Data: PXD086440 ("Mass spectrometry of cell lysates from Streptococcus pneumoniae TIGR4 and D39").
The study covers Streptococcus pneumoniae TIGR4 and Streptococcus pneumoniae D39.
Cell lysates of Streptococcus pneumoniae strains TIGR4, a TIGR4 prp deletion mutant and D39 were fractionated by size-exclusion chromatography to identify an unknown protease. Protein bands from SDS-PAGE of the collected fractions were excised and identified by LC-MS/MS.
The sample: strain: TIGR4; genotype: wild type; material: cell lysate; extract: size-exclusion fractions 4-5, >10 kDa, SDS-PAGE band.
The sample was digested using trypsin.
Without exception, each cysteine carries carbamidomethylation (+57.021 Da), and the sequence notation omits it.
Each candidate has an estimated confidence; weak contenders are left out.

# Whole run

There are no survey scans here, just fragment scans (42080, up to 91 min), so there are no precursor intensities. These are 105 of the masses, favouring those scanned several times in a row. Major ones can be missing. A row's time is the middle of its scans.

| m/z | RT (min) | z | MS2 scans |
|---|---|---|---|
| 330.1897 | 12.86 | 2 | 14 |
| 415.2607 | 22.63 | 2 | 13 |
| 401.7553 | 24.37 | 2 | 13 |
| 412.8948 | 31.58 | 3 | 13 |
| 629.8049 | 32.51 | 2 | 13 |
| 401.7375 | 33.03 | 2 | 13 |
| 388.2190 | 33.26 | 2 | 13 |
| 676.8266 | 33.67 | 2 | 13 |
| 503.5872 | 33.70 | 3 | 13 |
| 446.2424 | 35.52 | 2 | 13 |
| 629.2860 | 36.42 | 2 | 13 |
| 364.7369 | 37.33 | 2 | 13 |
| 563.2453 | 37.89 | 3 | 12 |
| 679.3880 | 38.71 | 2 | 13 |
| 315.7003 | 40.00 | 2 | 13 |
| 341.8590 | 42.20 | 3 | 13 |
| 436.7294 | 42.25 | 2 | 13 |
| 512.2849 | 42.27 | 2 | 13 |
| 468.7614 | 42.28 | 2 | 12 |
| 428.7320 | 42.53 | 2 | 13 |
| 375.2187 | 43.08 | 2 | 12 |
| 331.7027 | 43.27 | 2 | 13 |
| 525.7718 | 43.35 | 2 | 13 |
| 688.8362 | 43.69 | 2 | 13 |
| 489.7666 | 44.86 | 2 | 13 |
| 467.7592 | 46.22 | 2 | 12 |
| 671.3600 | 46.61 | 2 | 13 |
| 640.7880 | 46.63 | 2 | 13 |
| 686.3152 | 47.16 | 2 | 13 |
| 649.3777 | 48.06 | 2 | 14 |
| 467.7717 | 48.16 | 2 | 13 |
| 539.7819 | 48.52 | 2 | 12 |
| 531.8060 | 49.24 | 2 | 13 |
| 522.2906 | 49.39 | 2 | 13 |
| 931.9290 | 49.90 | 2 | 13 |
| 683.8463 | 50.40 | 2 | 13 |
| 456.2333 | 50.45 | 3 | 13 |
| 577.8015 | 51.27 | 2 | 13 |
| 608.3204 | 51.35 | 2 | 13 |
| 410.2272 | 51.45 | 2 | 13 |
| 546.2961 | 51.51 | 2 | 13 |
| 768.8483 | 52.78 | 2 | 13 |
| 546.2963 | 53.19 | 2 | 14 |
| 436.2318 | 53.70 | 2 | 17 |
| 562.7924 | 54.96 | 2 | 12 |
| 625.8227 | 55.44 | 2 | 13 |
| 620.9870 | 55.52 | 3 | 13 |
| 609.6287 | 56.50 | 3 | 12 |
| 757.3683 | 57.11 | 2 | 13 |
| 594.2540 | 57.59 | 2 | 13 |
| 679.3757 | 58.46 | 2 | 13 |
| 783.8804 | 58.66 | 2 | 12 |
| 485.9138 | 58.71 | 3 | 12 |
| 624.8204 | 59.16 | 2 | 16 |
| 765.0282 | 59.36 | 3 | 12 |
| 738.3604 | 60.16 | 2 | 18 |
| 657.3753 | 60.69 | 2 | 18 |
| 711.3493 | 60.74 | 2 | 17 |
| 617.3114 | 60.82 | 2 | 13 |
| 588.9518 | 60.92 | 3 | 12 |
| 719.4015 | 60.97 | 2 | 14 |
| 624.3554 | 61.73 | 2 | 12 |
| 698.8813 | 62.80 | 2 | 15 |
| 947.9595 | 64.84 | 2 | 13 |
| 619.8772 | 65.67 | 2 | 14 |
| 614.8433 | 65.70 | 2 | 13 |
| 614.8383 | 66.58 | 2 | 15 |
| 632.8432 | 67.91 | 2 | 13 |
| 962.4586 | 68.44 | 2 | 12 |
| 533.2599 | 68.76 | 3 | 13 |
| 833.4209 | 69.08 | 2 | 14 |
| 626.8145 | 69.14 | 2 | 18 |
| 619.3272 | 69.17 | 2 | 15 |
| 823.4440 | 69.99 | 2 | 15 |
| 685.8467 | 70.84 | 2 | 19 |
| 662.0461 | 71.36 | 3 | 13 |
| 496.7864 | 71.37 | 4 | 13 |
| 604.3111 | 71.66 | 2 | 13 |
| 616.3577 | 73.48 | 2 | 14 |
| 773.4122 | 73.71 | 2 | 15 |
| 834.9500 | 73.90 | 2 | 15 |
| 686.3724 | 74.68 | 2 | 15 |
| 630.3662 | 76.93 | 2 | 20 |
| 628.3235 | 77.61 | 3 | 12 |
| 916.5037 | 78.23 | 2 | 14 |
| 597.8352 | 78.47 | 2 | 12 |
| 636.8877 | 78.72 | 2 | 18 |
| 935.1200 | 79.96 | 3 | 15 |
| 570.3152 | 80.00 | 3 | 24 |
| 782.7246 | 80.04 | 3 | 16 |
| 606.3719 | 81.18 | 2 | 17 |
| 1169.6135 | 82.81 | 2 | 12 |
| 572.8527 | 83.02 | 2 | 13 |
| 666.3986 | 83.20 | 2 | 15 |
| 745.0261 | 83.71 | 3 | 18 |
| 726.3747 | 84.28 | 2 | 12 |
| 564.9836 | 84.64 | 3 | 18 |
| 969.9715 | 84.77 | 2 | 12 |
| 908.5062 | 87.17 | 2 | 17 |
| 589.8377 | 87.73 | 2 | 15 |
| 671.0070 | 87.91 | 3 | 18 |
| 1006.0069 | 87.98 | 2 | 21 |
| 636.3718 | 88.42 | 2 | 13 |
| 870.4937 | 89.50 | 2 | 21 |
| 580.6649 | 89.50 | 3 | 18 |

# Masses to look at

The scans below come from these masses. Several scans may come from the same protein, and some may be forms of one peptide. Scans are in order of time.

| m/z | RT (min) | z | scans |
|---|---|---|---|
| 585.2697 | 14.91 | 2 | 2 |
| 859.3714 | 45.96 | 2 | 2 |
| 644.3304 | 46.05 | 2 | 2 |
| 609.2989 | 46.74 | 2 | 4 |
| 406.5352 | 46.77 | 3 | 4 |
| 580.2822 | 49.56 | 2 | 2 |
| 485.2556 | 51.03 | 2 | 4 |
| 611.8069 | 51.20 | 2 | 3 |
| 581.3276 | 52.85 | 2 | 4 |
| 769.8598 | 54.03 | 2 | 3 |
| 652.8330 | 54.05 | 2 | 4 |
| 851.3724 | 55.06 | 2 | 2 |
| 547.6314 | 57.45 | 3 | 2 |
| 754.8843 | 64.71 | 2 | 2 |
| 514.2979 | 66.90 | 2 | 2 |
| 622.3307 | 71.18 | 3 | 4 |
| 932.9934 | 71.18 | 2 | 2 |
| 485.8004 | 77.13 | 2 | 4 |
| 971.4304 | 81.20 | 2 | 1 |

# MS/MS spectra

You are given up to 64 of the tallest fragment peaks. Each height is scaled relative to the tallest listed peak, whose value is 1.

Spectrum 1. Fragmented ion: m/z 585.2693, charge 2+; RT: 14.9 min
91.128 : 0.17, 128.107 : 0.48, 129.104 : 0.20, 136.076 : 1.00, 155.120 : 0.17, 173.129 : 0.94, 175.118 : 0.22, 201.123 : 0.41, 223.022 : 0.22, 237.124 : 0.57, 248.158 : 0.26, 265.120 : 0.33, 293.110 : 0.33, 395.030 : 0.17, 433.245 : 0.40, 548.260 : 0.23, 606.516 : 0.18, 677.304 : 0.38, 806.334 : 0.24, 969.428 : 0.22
Putative peptide: VTYEEDGQTK
Assignment confidence: near certain, 99%
Not ruled out: none
Peak labels: imm. Y = 136.076, a2+ = 173.129, b2+ = 201.123, y4+ = 433.245, y6+ = 677.304, int(YE) = 293.110, y2+ = 248.158, y7+ = 806.334, y5+ = 548.260, y8+ = 969.428

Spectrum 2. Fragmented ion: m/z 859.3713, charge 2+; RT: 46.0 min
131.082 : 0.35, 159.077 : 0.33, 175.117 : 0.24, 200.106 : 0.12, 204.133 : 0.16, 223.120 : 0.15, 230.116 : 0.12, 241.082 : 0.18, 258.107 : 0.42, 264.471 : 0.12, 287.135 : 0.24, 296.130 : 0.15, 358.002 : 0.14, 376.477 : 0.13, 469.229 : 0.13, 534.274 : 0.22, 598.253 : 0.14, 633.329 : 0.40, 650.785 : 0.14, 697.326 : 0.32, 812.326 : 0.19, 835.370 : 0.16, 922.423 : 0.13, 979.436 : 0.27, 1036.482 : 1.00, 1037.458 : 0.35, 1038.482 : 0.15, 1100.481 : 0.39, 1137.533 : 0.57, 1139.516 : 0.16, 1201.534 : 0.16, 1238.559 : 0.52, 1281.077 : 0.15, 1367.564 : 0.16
Putative peptide: SAQETTGGSSDVEFM[Oxidation]R
Assignment confidence: near certain, 99%
Not ruled out: none
Peak labels: y12-CH4SO+ = 1238.559, y10+ = 1100.481, a2+ = 131.082, b2+ = 159.077, y5+ = 697.326, b3+ = 287.135, y1+ = 175.117, y11+ = 1201.534, y4+ = 598.253, y3+ = 469.229, y8-CH4SO+ = 922.423

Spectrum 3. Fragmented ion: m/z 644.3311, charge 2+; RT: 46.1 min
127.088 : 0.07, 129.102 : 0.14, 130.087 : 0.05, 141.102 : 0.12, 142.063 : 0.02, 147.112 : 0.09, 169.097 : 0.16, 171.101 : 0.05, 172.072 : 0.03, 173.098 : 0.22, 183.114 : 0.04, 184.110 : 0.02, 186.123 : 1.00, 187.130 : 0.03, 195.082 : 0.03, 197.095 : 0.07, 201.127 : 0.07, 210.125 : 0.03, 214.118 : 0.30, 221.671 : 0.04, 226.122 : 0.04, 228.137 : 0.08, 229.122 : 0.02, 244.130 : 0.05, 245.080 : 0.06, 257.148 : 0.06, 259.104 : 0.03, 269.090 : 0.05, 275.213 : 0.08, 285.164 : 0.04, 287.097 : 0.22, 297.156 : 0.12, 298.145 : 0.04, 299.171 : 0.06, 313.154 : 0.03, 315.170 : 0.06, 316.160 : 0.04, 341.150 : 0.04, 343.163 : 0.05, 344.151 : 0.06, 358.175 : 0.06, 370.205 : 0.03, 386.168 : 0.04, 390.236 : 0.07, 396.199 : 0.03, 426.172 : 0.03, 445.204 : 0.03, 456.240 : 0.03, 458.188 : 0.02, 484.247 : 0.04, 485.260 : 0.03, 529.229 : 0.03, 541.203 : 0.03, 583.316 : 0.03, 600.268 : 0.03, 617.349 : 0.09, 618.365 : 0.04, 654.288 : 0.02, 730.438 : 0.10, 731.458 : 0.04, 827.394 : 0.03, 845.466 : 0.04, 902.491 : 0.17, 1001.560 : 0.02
Putative peptide: DGNVGDIGGIDKK
Assignment confidence: near certain, 99%
Not ruled out: none
Peak labels: b3+ = 287.097, y9+ = 902.491, y1-H2O+ = 129.102, y7+ = 730.438, y6+ = 617.349, y1+ = 147.112, y2+ = 275.213, y3+ = 390.236, int(GDIG) = 343.163, b3-H2O+ = 269.090, y1-NH3+ = 130.087, y8+ = 845.466, b4+ = 386.168, a3+ = 259.104, y10+ = 1001.560

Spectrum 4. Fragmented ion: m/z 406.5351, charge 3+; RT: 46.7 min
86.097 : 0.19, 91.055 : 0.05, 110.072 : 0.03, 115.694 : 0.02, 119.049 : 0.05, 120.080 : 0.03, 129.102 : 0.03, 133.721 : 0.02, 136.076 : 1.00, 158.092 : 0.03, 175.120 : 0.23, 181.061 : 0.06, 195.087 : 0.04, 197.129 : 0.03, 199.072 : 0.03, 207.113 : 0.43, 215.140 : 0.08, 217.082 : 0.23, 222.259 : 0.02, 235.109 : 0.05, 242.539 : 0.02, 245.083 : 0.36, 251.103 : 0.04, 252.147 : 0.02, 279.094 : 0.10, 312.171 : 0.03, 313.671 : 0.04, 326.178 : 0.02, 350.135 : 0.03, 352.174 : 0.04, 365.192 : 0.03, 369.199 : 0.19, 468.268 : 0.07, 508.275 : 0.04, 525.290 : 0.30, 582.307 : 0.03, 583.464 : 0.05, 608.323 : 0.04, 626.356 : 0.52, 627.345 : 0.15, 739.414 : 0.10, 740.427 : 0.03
Putative peptide: AYDEITGVGHR
Assignment confidence: near certain, 99%
Not ruled out: none
Peak labels: imm. Y = 136.076, a2+ = 207.113, y5+ = 525.290, y1+ = 175.120, imm. L/I = 86.097, y3+ = 369.199, y7+ = 739.414, int(IT) = 215.140, y4+ = 468.268, b2+ = 235.109, y3-NH3+ = 352.174, y6++ = 313.671, int(GH) = 195.087, y6-H2O+ = 608.323, b3+ = 350.135, y1-NH3+ = 158.092, imm. H = 110.072, int(IT-H2O) = 197.129

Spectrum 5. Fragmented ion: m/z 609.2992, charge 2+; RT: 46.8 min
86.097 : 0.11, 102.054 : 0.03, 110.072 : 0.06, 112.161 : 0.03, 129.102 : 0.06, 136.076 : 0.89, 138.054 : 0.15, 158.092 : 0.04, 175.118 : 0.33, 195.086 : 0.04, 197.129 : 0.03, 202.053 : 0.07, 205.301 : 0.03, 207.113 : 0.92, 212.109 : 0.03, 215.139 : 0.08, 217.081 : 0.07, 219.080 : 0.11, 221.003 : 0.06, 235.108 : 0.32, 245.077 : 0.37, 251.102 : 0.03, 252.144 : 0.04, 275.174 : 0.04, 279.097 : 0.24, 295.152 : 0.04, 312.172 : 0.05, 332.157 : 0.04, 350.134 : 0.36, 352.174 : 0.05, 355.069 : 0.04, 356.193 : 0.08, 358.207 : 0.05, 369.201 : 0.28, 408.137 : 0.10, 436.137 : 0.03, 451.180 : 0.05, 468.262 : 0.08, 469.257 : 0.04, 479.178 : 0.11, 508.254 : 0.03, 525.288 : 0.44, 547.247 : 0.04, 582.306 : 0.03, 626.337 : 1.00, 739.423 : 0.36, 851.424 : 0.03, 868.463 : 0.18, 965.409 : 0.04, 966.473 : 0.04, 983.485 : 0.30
Same neutral mass as scan 4, in a different charge state and at about the same time. Shared peaks include that scan's b2+, b3+, y1+, y3+, y4+, y5+ and y7+.
Putative peptide: AYDEITGVGHR
Assignment confidence: near certain, 99%
Not ruled out: none
Peak labels: y6+ = 626.337, a2+ = 207.113, imm. Y = 136.076, y5+ = 525.288, int(DE) = 245.077, y7+ = 739.423, b3+ = 350.134, y1+ = 175.118, b2+ = 235.108, y9+ = 983.485, y3+ = 369.201, int(YD) = 279.097, y8+ = 868.463, imm. L/I = 86.097, b4+ = 479.178, int(YDE) = 408.137, int(IT) = 215.139, y4+ = 468.262, int(DE-CO) = 217.081, imm. H = 110.072, a4+ = 451.180, y3-NH3+ = 352.174, y1-NH3+ = 158.092, int(GH) = 195.086, y2-NH3+ = 295.152, y9-NH3+ = 966.473, int(IT-H2O) = 197.129, int(YD-CO) = 251.102, imm. E = 102.054

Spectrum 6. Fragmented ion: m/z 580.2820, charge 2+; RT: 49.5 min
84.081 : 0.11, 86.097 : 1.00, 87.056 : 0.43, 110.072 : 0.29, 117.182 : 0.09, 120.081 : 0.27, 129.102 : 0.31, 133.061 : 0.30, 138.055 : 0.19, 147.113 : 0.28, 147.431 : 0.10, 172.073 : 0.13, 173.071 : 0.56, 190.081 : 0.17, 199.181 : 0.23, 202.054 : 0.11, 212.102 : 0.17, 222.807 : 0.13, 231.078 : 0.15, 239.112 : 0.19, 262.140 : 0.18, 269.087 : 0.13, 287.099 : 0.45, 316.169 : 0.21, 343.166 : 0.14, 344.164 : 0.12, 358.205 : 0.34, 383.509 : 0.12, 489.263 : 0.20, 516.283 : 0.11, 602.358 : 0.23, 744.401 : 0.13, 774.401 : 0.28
Against scan 3, the neutral mass is about 128.10 Da lighter. Shared peaks include that scan's b3+ and y1+. Shifted by that mass: that scan's y3+ to 262.140 (y2+ here), y6+ to 489.263 (y5+ here), y9+ to 774.401 (y8+ here).
Putative peptide: DGNVGDIGGIDK
Assignment confidence: near certain, 99%
Not ruled out: none
Peak labels: imm. L/I = 86.097, b3+ = 287.099, imm. N = 87.056, y1-H2O+ = 129.102, y1+ = 147.113, y8+ = 774.401, y6+ = 602.358, y5+ = 489.263, y2+ = 262.140, b3-H2O+ = 269.087, imm. K-NH3 = 84.081

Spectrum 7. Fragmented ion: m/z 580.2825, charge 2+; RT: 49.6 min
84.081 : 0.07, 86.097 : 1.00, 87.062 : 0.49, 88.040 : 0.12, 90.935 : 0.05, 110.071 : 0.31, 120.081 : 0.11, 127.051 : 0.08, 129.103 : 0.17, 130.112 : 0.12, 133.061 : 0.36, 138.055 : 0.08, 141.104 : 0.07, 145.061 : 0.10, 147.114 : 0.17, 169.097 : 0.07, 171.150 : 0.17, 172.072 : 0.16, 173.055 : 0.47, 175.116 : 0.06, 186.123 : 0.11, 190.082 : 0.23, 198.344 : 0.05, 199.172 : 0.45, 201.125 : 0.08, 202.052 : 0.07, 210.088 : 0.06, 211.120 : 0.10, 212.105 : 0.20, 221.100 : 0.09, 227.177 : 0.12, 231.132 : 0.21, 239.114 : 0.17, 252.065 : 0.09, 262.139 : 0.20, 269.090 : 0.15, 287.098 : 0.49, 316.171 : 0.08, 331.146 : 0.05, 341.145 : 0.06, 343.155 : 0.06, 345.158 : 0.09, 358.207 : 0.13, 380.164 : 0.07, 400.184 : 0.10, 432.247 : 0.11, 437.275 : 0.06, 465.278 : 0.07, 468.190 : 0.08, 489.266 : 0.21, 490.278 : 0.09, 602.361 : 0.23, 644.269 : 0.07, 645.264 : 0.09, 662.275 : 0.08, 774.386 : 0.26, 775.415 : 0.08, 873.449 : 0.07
The same precursor as scan 6 and at about the same time. The peaks in common include scan 6's b3+, y1+, y2+, y5+, y6+ and y8+.
Putative peptide: DGNVGDIGGIDK
Assignment confidence: near certain, 99%
Not ruled out: none
Peak labels: imm. L/I = 86.097, b3+ = 287.098, b2+ = 173.055, y8+ = 774.386, y6+ = 602.361, y5+ = 489.266, y2+ = 262.139, y1-H2O+ = 129.103, y1+ = 147.114, b3-H2O+ = 269.090, a1+ = 88.040, y4+ = 432.247, a2+ = 145.061, imm. K-NH3 = 84.081

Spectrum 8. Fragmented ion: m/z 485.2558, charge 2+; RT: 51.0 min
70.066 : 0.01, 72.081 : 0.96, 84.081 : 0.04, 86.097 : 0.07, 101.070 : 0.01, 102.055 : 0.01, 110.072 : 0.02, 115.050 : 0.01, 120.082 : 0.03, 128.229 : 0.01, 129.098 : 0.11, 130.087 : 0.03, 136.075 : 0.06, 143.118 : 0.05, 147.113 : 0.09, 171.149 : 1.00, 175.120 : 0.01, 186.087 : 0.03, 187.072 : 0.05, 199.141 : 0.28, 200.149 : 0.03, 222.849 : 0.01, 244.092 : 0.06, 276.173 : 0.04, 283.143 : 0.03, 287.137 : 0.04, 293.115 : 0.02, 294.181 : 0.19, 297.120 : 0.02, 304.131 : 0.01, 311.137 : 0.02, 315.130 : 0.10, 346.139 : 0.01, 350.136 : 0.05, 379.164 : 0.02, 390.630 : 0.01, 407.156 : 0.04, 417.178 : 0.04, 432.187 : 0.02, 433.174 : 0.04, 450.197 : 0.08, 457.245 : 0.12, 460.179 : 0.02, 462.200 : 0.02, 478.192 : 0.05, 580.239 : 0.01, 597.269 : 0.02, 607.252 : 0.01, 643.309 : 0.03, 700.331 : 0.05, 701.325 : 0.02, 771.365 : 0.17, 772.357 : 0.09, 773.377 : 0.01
Putative peptide: VVAGGEYFK
Assignment confidence: near certain, 99%
Not ruled out: none
Peak labels: a2+ = 171.149, imm. V = 72.081, b2+ = 199.141, y2+ = 294.181, y7+ = 771.365, y3+ = 457.245, int(AGGE) = 315.130, y1+ = 147.113, imm. Y = 136.075, int(GGE) = 244.092, y6+ = 700.331, int(GEY) = 350.136, int(GE) = 187.072, int(GGEY) = 407.156, imm. K-NH3 = 84.081, y2-H2O+ = 276.173, int(YF-CO) = 283.143, y1-NH3+ = 130.087, int(AGG) = 186.087, y5+ = 643.309, imm. F = 120.082, int(EY) = 293.115, int(YF) = 311.137, imm. E = 102.055, int(GG) = 115.050

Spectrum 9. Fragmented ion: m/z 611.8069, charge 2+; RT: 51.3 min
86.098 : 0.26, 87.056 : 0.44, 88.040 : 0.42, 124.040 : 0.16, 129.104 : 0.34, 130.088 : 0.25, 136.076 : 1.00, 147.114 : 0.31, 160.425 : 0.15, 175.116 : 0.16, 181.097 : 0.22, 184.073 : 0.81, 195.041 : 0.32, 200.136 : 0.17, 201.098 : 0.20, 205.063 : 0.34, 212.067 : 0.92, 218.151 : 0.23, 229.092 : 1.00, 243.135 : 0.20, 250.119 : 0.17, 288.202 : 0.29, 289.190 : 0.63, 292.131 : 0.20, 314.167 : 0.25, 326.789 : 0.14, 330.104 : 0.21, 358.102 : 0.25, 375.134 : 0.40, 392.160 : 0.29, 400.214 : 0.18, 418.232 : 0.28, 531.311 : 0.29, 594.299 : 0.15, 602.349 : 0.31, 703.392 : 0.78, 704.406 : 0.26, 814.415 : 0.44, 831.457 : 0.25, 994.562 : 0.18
Putative peptide: NNYQTALEAAK
Assignment confidence: near certain, 99%
Not ruled out: none
Peak labels: b2+ = 229.092, imm. Y = 136.076, b2-NH3+ = 212.067, y7+ = 703.392, y3+ = 289.190, y8-NH3+ = 814.415, a1+ = 87.056, b3-NH3+ = 375.134, y1-H2O+ = 129.104, y1+ = 147.114, y6+ = 602.349, y5+ = 531.311, b3+ = 392.160, y4+ = 418.232, imm. L/I = 86.098, y8+ = 831.457, y1-NH3+ = 130.088, y2+ = 218.151, int(YQ) = 292.131, int(LE) = 243.135, a2+ = 201.098, y4-H2O+ = 400.214

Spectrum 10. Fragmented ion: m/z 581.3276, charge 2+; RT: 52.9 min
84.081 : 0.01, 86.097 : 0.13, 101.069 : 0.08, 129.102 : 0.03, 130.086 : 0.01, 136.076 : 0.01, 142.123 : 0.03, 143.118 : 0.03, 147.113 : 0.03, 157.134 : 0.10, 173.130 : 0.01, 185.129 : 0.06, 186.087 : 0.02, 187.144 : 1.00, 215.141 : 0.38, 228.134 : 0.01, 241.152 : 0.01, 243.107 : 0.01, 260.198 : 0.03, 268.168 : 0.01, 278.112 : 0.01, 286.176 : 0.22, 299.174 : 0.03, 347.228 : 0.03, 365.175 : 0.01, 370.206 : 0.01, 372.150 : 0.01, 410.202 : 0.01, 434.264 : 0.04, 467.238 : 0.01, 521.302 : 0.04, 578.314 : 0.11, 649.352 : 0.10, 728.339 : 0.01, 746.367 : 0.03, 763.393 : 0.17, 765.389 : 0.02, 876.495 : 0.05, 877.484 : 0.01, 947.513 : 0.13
Putative peptide: TIAINAGSSSLK
Assignment confidence: near certain, 99%
Not ruled out: none
Peak labels: a2+ = 187.144, b2+ = 215.141, b3+ = 286.176, y8+ = 763.393, imm. L/I = 86.097, y10+ = 947.513, y6+ = 578.314, int(IA-CO) = 157.134, y7+ = 649.352, int(IA) = 185.129, y9+ = 876.495, y4+ = 434.264, y5+ = 521.302, int(AIN) = 299.174, y3+ = 347.228, y1+ = 147.113, y1-H2O+ = 129.102, y2+ = 260.198, y8-NH3+ = 746.367, int(NA) = 186.087, y1-NH3+ = 130.086, b3-H2O+ = 268.168, int(AINA) = 370.206, imm. K-NH3 = 84.081, int(IN) = 228.134, int(NAG) = 243.107

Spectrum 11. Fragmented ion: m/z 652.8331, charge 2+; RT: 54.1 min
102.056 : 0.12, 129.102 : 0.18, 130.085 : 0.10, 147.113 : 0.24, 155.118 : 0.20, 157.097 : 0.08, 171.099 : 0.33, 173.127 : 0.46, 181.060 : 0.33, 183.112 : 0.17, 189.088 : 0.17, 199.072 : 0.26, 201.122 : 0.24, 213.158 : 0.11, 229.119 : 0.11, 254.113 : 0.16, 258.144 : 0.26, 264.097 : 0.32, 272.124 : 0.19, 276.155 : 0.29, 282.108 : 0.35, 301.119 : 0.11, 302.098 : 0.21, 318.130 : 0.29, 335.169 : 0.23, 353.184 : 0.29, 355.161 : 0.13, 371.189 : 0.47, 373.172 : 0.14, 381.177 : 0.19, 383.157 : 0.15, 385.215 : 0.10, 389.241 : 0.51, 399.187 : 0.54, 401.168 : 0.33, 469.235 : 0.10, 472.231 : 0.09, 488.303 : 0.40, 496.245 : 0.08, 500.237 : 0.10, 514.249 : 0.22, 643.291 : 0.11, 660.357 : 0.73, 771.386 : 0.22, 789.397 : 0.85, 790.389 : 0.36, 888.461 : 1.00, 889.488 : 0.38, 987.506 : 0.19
Putative peptide: ESTVVEGDVLEK
Assignment confidence: near certain, 99%
Not ruled out: none
Peak labels: y8+ = 888.461, y7+ = 789.397, y6+ = 660.357, b4-H2O+ = 399.187, y3+ = 389.241, int(TV-CO) = 173.127, y4+ = 488.303, int(VEGD) = 401.168, y2+ = 276.155, b3+ = 318.130, b2-H2O+ = 199.072, y2-H2O+ = 258.144, y1+ = 147.113, int(TV) = 201.122, y7-H2O+ = 771.386, int(EGD) = 302.098, int(GDV) = 272.124, y1-H2O+ = 129.102, int(TV-H2O) = 183.112, a2+ = 189.088, a1+ = 102.056, int(VE) = 229.119, int(VL) = 213.158, y1-NH3+ = 130.085

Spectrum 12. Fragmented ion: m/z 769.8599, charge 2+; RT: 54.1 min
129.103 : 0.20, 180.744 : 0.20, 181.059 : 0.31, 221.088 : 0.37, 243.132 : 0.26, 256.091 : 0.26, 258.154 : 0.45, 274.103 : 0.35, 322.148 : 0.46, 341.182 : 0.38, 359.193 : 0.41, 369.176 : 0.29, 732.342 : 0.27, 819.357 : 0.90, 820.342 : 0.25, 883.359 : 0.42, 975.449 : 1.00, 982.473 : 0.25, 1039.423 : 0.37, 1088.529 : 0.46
Putative peptide: ESGLLGVSANSSDM[Oxidation]R
Assignment confidence: toss-up, 60%
Not ruled out: other - toss-up, 40%
Peak labels: y10-CH4SO+ = 975.449, y8-CH4SO+ = 819.357, y11-CH4SO+ = 1088.529, y2+ = 322.148, y2-CH4SO+ = 258.154, y8+ = 883.359, b3+ = 274.103, b4-H2O+ = 369.176, b3-H2O+ = 256.091

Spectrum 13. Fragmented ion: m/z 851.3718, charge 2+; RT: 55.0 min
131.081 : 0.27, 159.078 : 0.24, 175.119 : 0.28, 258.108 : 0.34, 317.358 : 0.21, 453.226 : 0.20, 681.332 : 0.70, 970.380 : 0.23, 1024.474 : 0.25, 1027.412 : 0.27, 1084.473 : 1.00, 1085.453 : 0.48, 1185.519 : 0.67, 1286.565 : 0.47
Relative to scan 2, the neutral mass is about 16.00 Da lighter. Recurring here: scan 2's b2+ and y1+. Moved by the same mass: that scan's y3+ to 453.226, y5+ to 681.332, y10+ to 1084.473, y11+ to 1185.519.
Putative peptide: SAQETTGGSSDVEFMR
Assignment confidence: very likely, 90%
Not ruled out: none
Peak labels: y10+ = 1084.473, y5+ = 681.332, y11+ = 1185.519, y12+ = 1286.565, int(QE) = 258.108, y1+ = 175.119, a2+ = 131.081, b2+ = 159.078, y3+ = 453.226

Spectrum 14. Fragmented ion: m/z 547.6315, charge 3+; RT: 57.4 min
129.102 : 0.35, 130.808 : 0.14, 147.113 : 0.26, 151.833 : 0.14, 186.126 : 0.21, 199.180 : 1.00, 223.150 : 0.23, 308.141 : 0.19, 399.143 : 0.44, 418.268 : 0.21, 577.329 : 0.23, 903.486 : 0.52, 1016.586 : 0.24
Putative peptide: LITCHIGNGGSITAVK
Assignment confidence: very likely, 90%
Not ruled out: none
Peak labels: a2+ = 199.180, y10+ = 903.486, int(TCH) = 399.143, y1-H2O+ = 129.102, y1+ = 147.113, y11+ = 1016.586, y12++ = 577.329, y4+ = 418.268

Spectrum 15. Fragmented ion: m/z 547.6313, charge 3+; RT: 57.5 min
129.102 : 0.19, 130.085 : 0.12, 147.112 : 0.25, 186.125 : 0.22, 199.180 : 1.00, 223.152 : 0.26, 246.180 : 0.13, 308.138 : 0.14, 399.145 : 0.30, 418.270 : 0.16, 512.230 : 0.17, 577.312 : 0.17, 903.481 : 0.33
The same precursor as scan 14 and at about the same time. Recurring here: scan 14's y1+, y4+ and y10+.
Putative peptide: LITCHIGNGGSITAVK
Assignment confidence: very likely, 90%
Not ruled out: none
Peak labels: a2+ = 199.180, y10+ = 903.481, y1+ = 147.112, y1-H2O+ = 129.102, y12++ = 577.312, y4+ = 418.270, y2+ = 246.180, y1-NH3+ = 130.085

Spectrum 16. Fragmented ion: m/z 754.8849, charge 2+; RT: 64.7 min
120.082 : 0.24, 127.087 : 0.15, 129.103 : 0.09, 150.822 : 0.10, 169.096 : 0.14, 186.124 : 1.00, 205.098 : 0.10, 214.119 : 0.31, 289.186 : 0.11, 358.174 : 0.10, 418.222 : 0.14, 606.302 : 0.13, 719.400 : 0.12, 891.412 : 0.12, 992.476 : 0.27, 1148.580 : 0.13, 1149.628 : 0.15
Putative peptide: NVFGVTGDISTEAAK
Assignment confidence: near certain, 99%
Not ruled out: none
Peak labels: a2+ = 186.124, b2+ = 214.119, y10+ = 992.476, imm. F = 120.082, y4+ = 418.222, y12+ = 1148.580, y6+ = 606.302, y7+ = 719.400, y3+ = 289.186, int(FG) = 205.098, y1-H2O+ = 129.103

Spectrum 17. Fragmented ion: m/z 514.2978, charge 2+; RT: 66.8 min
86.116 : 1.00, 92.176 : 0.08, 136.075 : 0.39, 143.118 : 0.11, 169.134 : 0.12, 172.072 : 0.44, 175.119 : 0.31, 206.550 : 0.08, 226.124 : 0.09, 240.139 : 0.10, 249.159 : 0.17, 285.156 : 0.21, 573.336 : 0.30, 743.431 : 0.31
Putative peptide: NGIGIGLIDR
Assignment confidence: very likely, 90%
Not ruled out: none
Peak labels: b2+ = 172.072, y1+ = 175.119, y5+ = 573.336, b3+ = 285.156

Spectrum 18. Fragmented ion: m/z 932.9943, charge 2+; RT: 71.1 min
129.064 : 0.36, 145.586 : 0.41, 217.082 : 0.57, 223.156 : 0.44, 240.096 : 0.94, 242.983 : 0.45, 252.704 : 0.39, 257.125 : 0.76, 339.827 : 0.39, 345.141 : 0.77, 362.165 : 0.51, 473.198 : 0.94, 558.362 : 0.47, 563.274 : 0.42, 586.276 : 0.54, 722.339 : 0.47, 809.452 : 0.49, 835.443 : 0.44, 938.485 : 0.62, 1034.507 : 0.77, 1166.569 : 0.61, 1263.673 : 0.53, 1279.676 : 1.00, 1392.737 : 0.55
Putative peptide: SEQQILDIENHIQAVK
Assignment confidence: very likely, 90%
Not ruled out: none
Peak labels: y11+ = 1279.676, b4+ = 473.198, b3+ = 345.141, b2+ = 217.082, b5+ = 586.276, y7+ = 809.452, y5+ = 558.362

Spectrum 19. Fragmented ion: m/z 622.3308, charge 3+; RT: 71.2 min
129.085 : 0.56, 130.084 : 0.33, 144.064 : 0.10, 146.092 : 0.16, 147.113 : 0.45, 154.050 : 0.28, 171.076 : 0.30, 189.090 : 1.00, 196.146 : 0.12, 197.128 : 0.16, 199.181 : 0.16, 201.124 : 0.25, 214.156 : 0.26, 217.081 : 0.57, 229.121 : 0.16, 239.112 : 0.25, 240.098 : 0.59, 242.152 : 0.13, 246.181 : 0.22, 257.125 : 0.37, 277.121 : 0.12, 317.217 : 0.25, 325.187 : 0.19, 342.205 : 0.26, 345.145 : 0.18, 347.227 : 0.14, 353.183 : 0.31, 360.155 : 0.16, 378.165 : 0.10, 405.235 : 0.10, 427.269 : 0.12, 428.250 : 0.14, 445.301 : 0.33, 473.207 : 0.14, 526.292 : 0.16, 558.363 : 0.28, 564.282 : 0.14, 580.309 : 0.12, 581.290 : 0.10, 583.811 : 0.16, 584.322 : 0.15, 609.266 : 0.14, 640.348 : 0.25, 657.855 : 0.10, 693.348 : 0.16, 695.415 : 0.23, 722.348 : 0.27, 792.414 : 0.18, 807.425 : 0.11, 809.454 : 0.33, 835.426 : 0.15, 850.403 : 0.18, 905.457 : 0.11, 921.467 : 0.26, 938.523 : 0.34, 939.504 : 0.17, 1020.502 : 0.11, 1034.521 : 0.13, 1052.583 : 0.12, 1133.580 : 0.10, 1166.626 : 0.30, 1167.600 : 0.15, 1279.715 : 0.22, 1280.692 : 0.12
The same neutral mass as scan 18, in a different charge state and at about the same time. The peaks in common include scan 18's b2+, b3+, b4+, y5+ and y7+.
Putative peptide: SEQQILDIENHIQAVK
Assignment confidence: near certain, 99%
Not ruled out: none
Peak labels: a2+ = 189.090, b2+ = 217.081, y1+ = 147.113, int(QQ) = 257.125, y8+ = 938.523, y1-NH3+ = 130.084, y7+ = 809.454, y10+ = 1166.626, y5+ = 558.363, int(ILD) = 342.205, int(QI-CO) = 214.156, y8-NH3+ = 921.467, y11++ = 640.348, y3+ = 317.217, y6+ = 695.415, y11+ = 1279.715, y2+ = 246.181, b3+ = 345.145, y9++ = 526.292, y10++ = 583.811, y4-NH3+ = 428.250, b4+ = 473.207, int(QI) = 242.152, y4-H2O+ = 427.269, y7++ = 405.235

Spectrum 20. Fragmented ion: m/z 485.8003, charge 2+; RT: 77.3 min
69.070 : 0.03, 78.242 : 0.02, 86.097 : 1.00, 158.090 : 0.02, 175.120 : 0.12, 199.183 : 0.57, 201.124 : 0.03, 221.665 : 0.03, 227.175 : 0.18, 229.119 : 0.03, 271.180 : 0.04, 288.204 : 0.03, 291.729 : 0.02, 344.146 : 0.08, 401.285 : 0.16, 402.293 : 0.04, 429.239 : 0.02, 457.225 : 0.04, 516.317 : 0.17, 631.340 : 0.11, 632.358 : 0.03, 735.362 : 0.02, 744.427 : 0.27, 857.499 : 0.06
Putative peptide: ILLDDLIR
Assignment confidence: near certain, 99%
Not ruled out: none
Peak labels: imm. L/I = 86.097, a2+ = 199.183, y6+ = 744.427, b2+ = 227.175, y4+ = 516.317, y3+ = 401.285, y1+ = 175.120, y5+ = 631.340, int(LDD) = 344.146, y7+ = 857.499, y2-NH3+ = 271.180, int(LD-CO) = 201.124, y2+ = 288.204, int(LD) = 229.119, y1-NH3+ = 158.090

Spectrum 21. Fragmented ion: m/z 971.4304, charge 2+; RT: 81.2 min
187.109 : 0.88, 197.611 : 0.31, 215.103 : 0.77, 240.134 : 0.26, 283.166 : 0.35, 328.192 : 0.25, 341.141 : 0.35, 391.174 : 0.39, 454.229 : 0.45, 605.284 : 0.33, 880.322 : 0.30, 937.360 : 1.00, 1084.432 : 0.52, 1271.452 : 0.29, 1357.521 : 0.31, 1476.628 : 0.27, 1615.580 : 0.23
Putative peptide: DVISGISWFGCDVDDEK
Assignment confidence: very likely, 90%
Not ruled out: none
Peak labels: y8+ = 937.360, a2+ = 187.109, b2+ = 215.103, y9+ = 1084.432, b5-H2O+ = 454.229, y5+ = 605.284, y11+ = 1357.521, y7+ = 880.322, b3+ = 328.192

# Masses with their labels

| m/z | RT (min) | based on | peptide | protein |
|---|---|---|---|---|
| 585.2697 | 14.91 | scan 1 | VTYEEDGQTK | endopeptidase La (A0A0H2ZNY4) |
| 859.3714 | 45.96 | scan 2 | SAQETTGGSSDVEFM[Oxidation]R | endopeptidase La (A0A0H2ZNY4) |
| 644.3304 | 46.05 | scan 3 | DGNVGDIGGIDKK | endopeptidase La (A0A0H2ZNY4) |
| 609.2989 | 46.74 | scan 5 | AYDEITGVGHR | ackA |
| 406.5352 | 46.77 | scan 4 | AYDEITGVGHR | ackA |
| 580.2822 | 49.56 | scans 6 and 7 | DGNVGDIGGIDK | endopeptidase La (A0A0H2ZNY4) |
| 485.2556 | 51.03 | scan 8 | VVAGGEYFK | ackA |
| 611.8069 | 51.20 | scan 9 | NNYQTALEAAK | endopeptidase La (A0A0H2ZNY4) |
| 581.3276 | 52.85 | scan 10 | TIAINAGSSSLK | ackA |
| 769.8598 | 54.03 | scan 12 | ESGLLGVSANSSDM[Oxidation]R (uncertain) | ackA, if the peptide is right |
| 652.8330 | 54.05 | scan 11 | ESTVVEGDVLEK | ackA |
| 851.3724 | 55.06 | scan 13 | SAQETTGGSSDVEFMR | endopeptidase La (A0A0H2ZNY4) |
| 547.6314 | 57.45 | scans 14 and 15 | LITCHIGNGGSITAVK | ackA |
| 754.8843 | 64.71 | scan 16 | NVFGVTGDISTEAAK | ackA |
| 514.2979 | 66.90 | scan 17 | NGIGIGLIDR | endopeptidase La (A0A0H2ZNY4) |
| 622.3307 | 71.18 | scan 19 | SEQQILDIENHIQAVK | ackA |
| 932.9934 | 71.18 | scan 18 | SEQQILDIENHIQAVK | ackA |
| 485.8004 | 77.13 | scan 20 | ILLDDLIR | ackA |
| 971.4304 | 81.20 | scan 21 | DVISGISWFGCDVDDEK | ackA |

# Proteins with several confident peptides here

- Scans 1, 2, 3, 6, 7, 9, 13 and 17: 6 peptides of endopeptidase La (SPD_1765, A0A0H2ZNY4). These scans cover residues 84-99, 181-190, 204-213, 266-278 and 310-320 of its 345 residues.
- Scans 4, 5, 8, 10, 11, 14, 15, 16, 18, 19, 20 and 21: 9 peptides of Acetate kinase (ackA, Q04IC8). These scans cover residues 4-15, 50-73, 79-110, 202-217 and 342-373 of its 396 residues. Scan 12 may belong here too.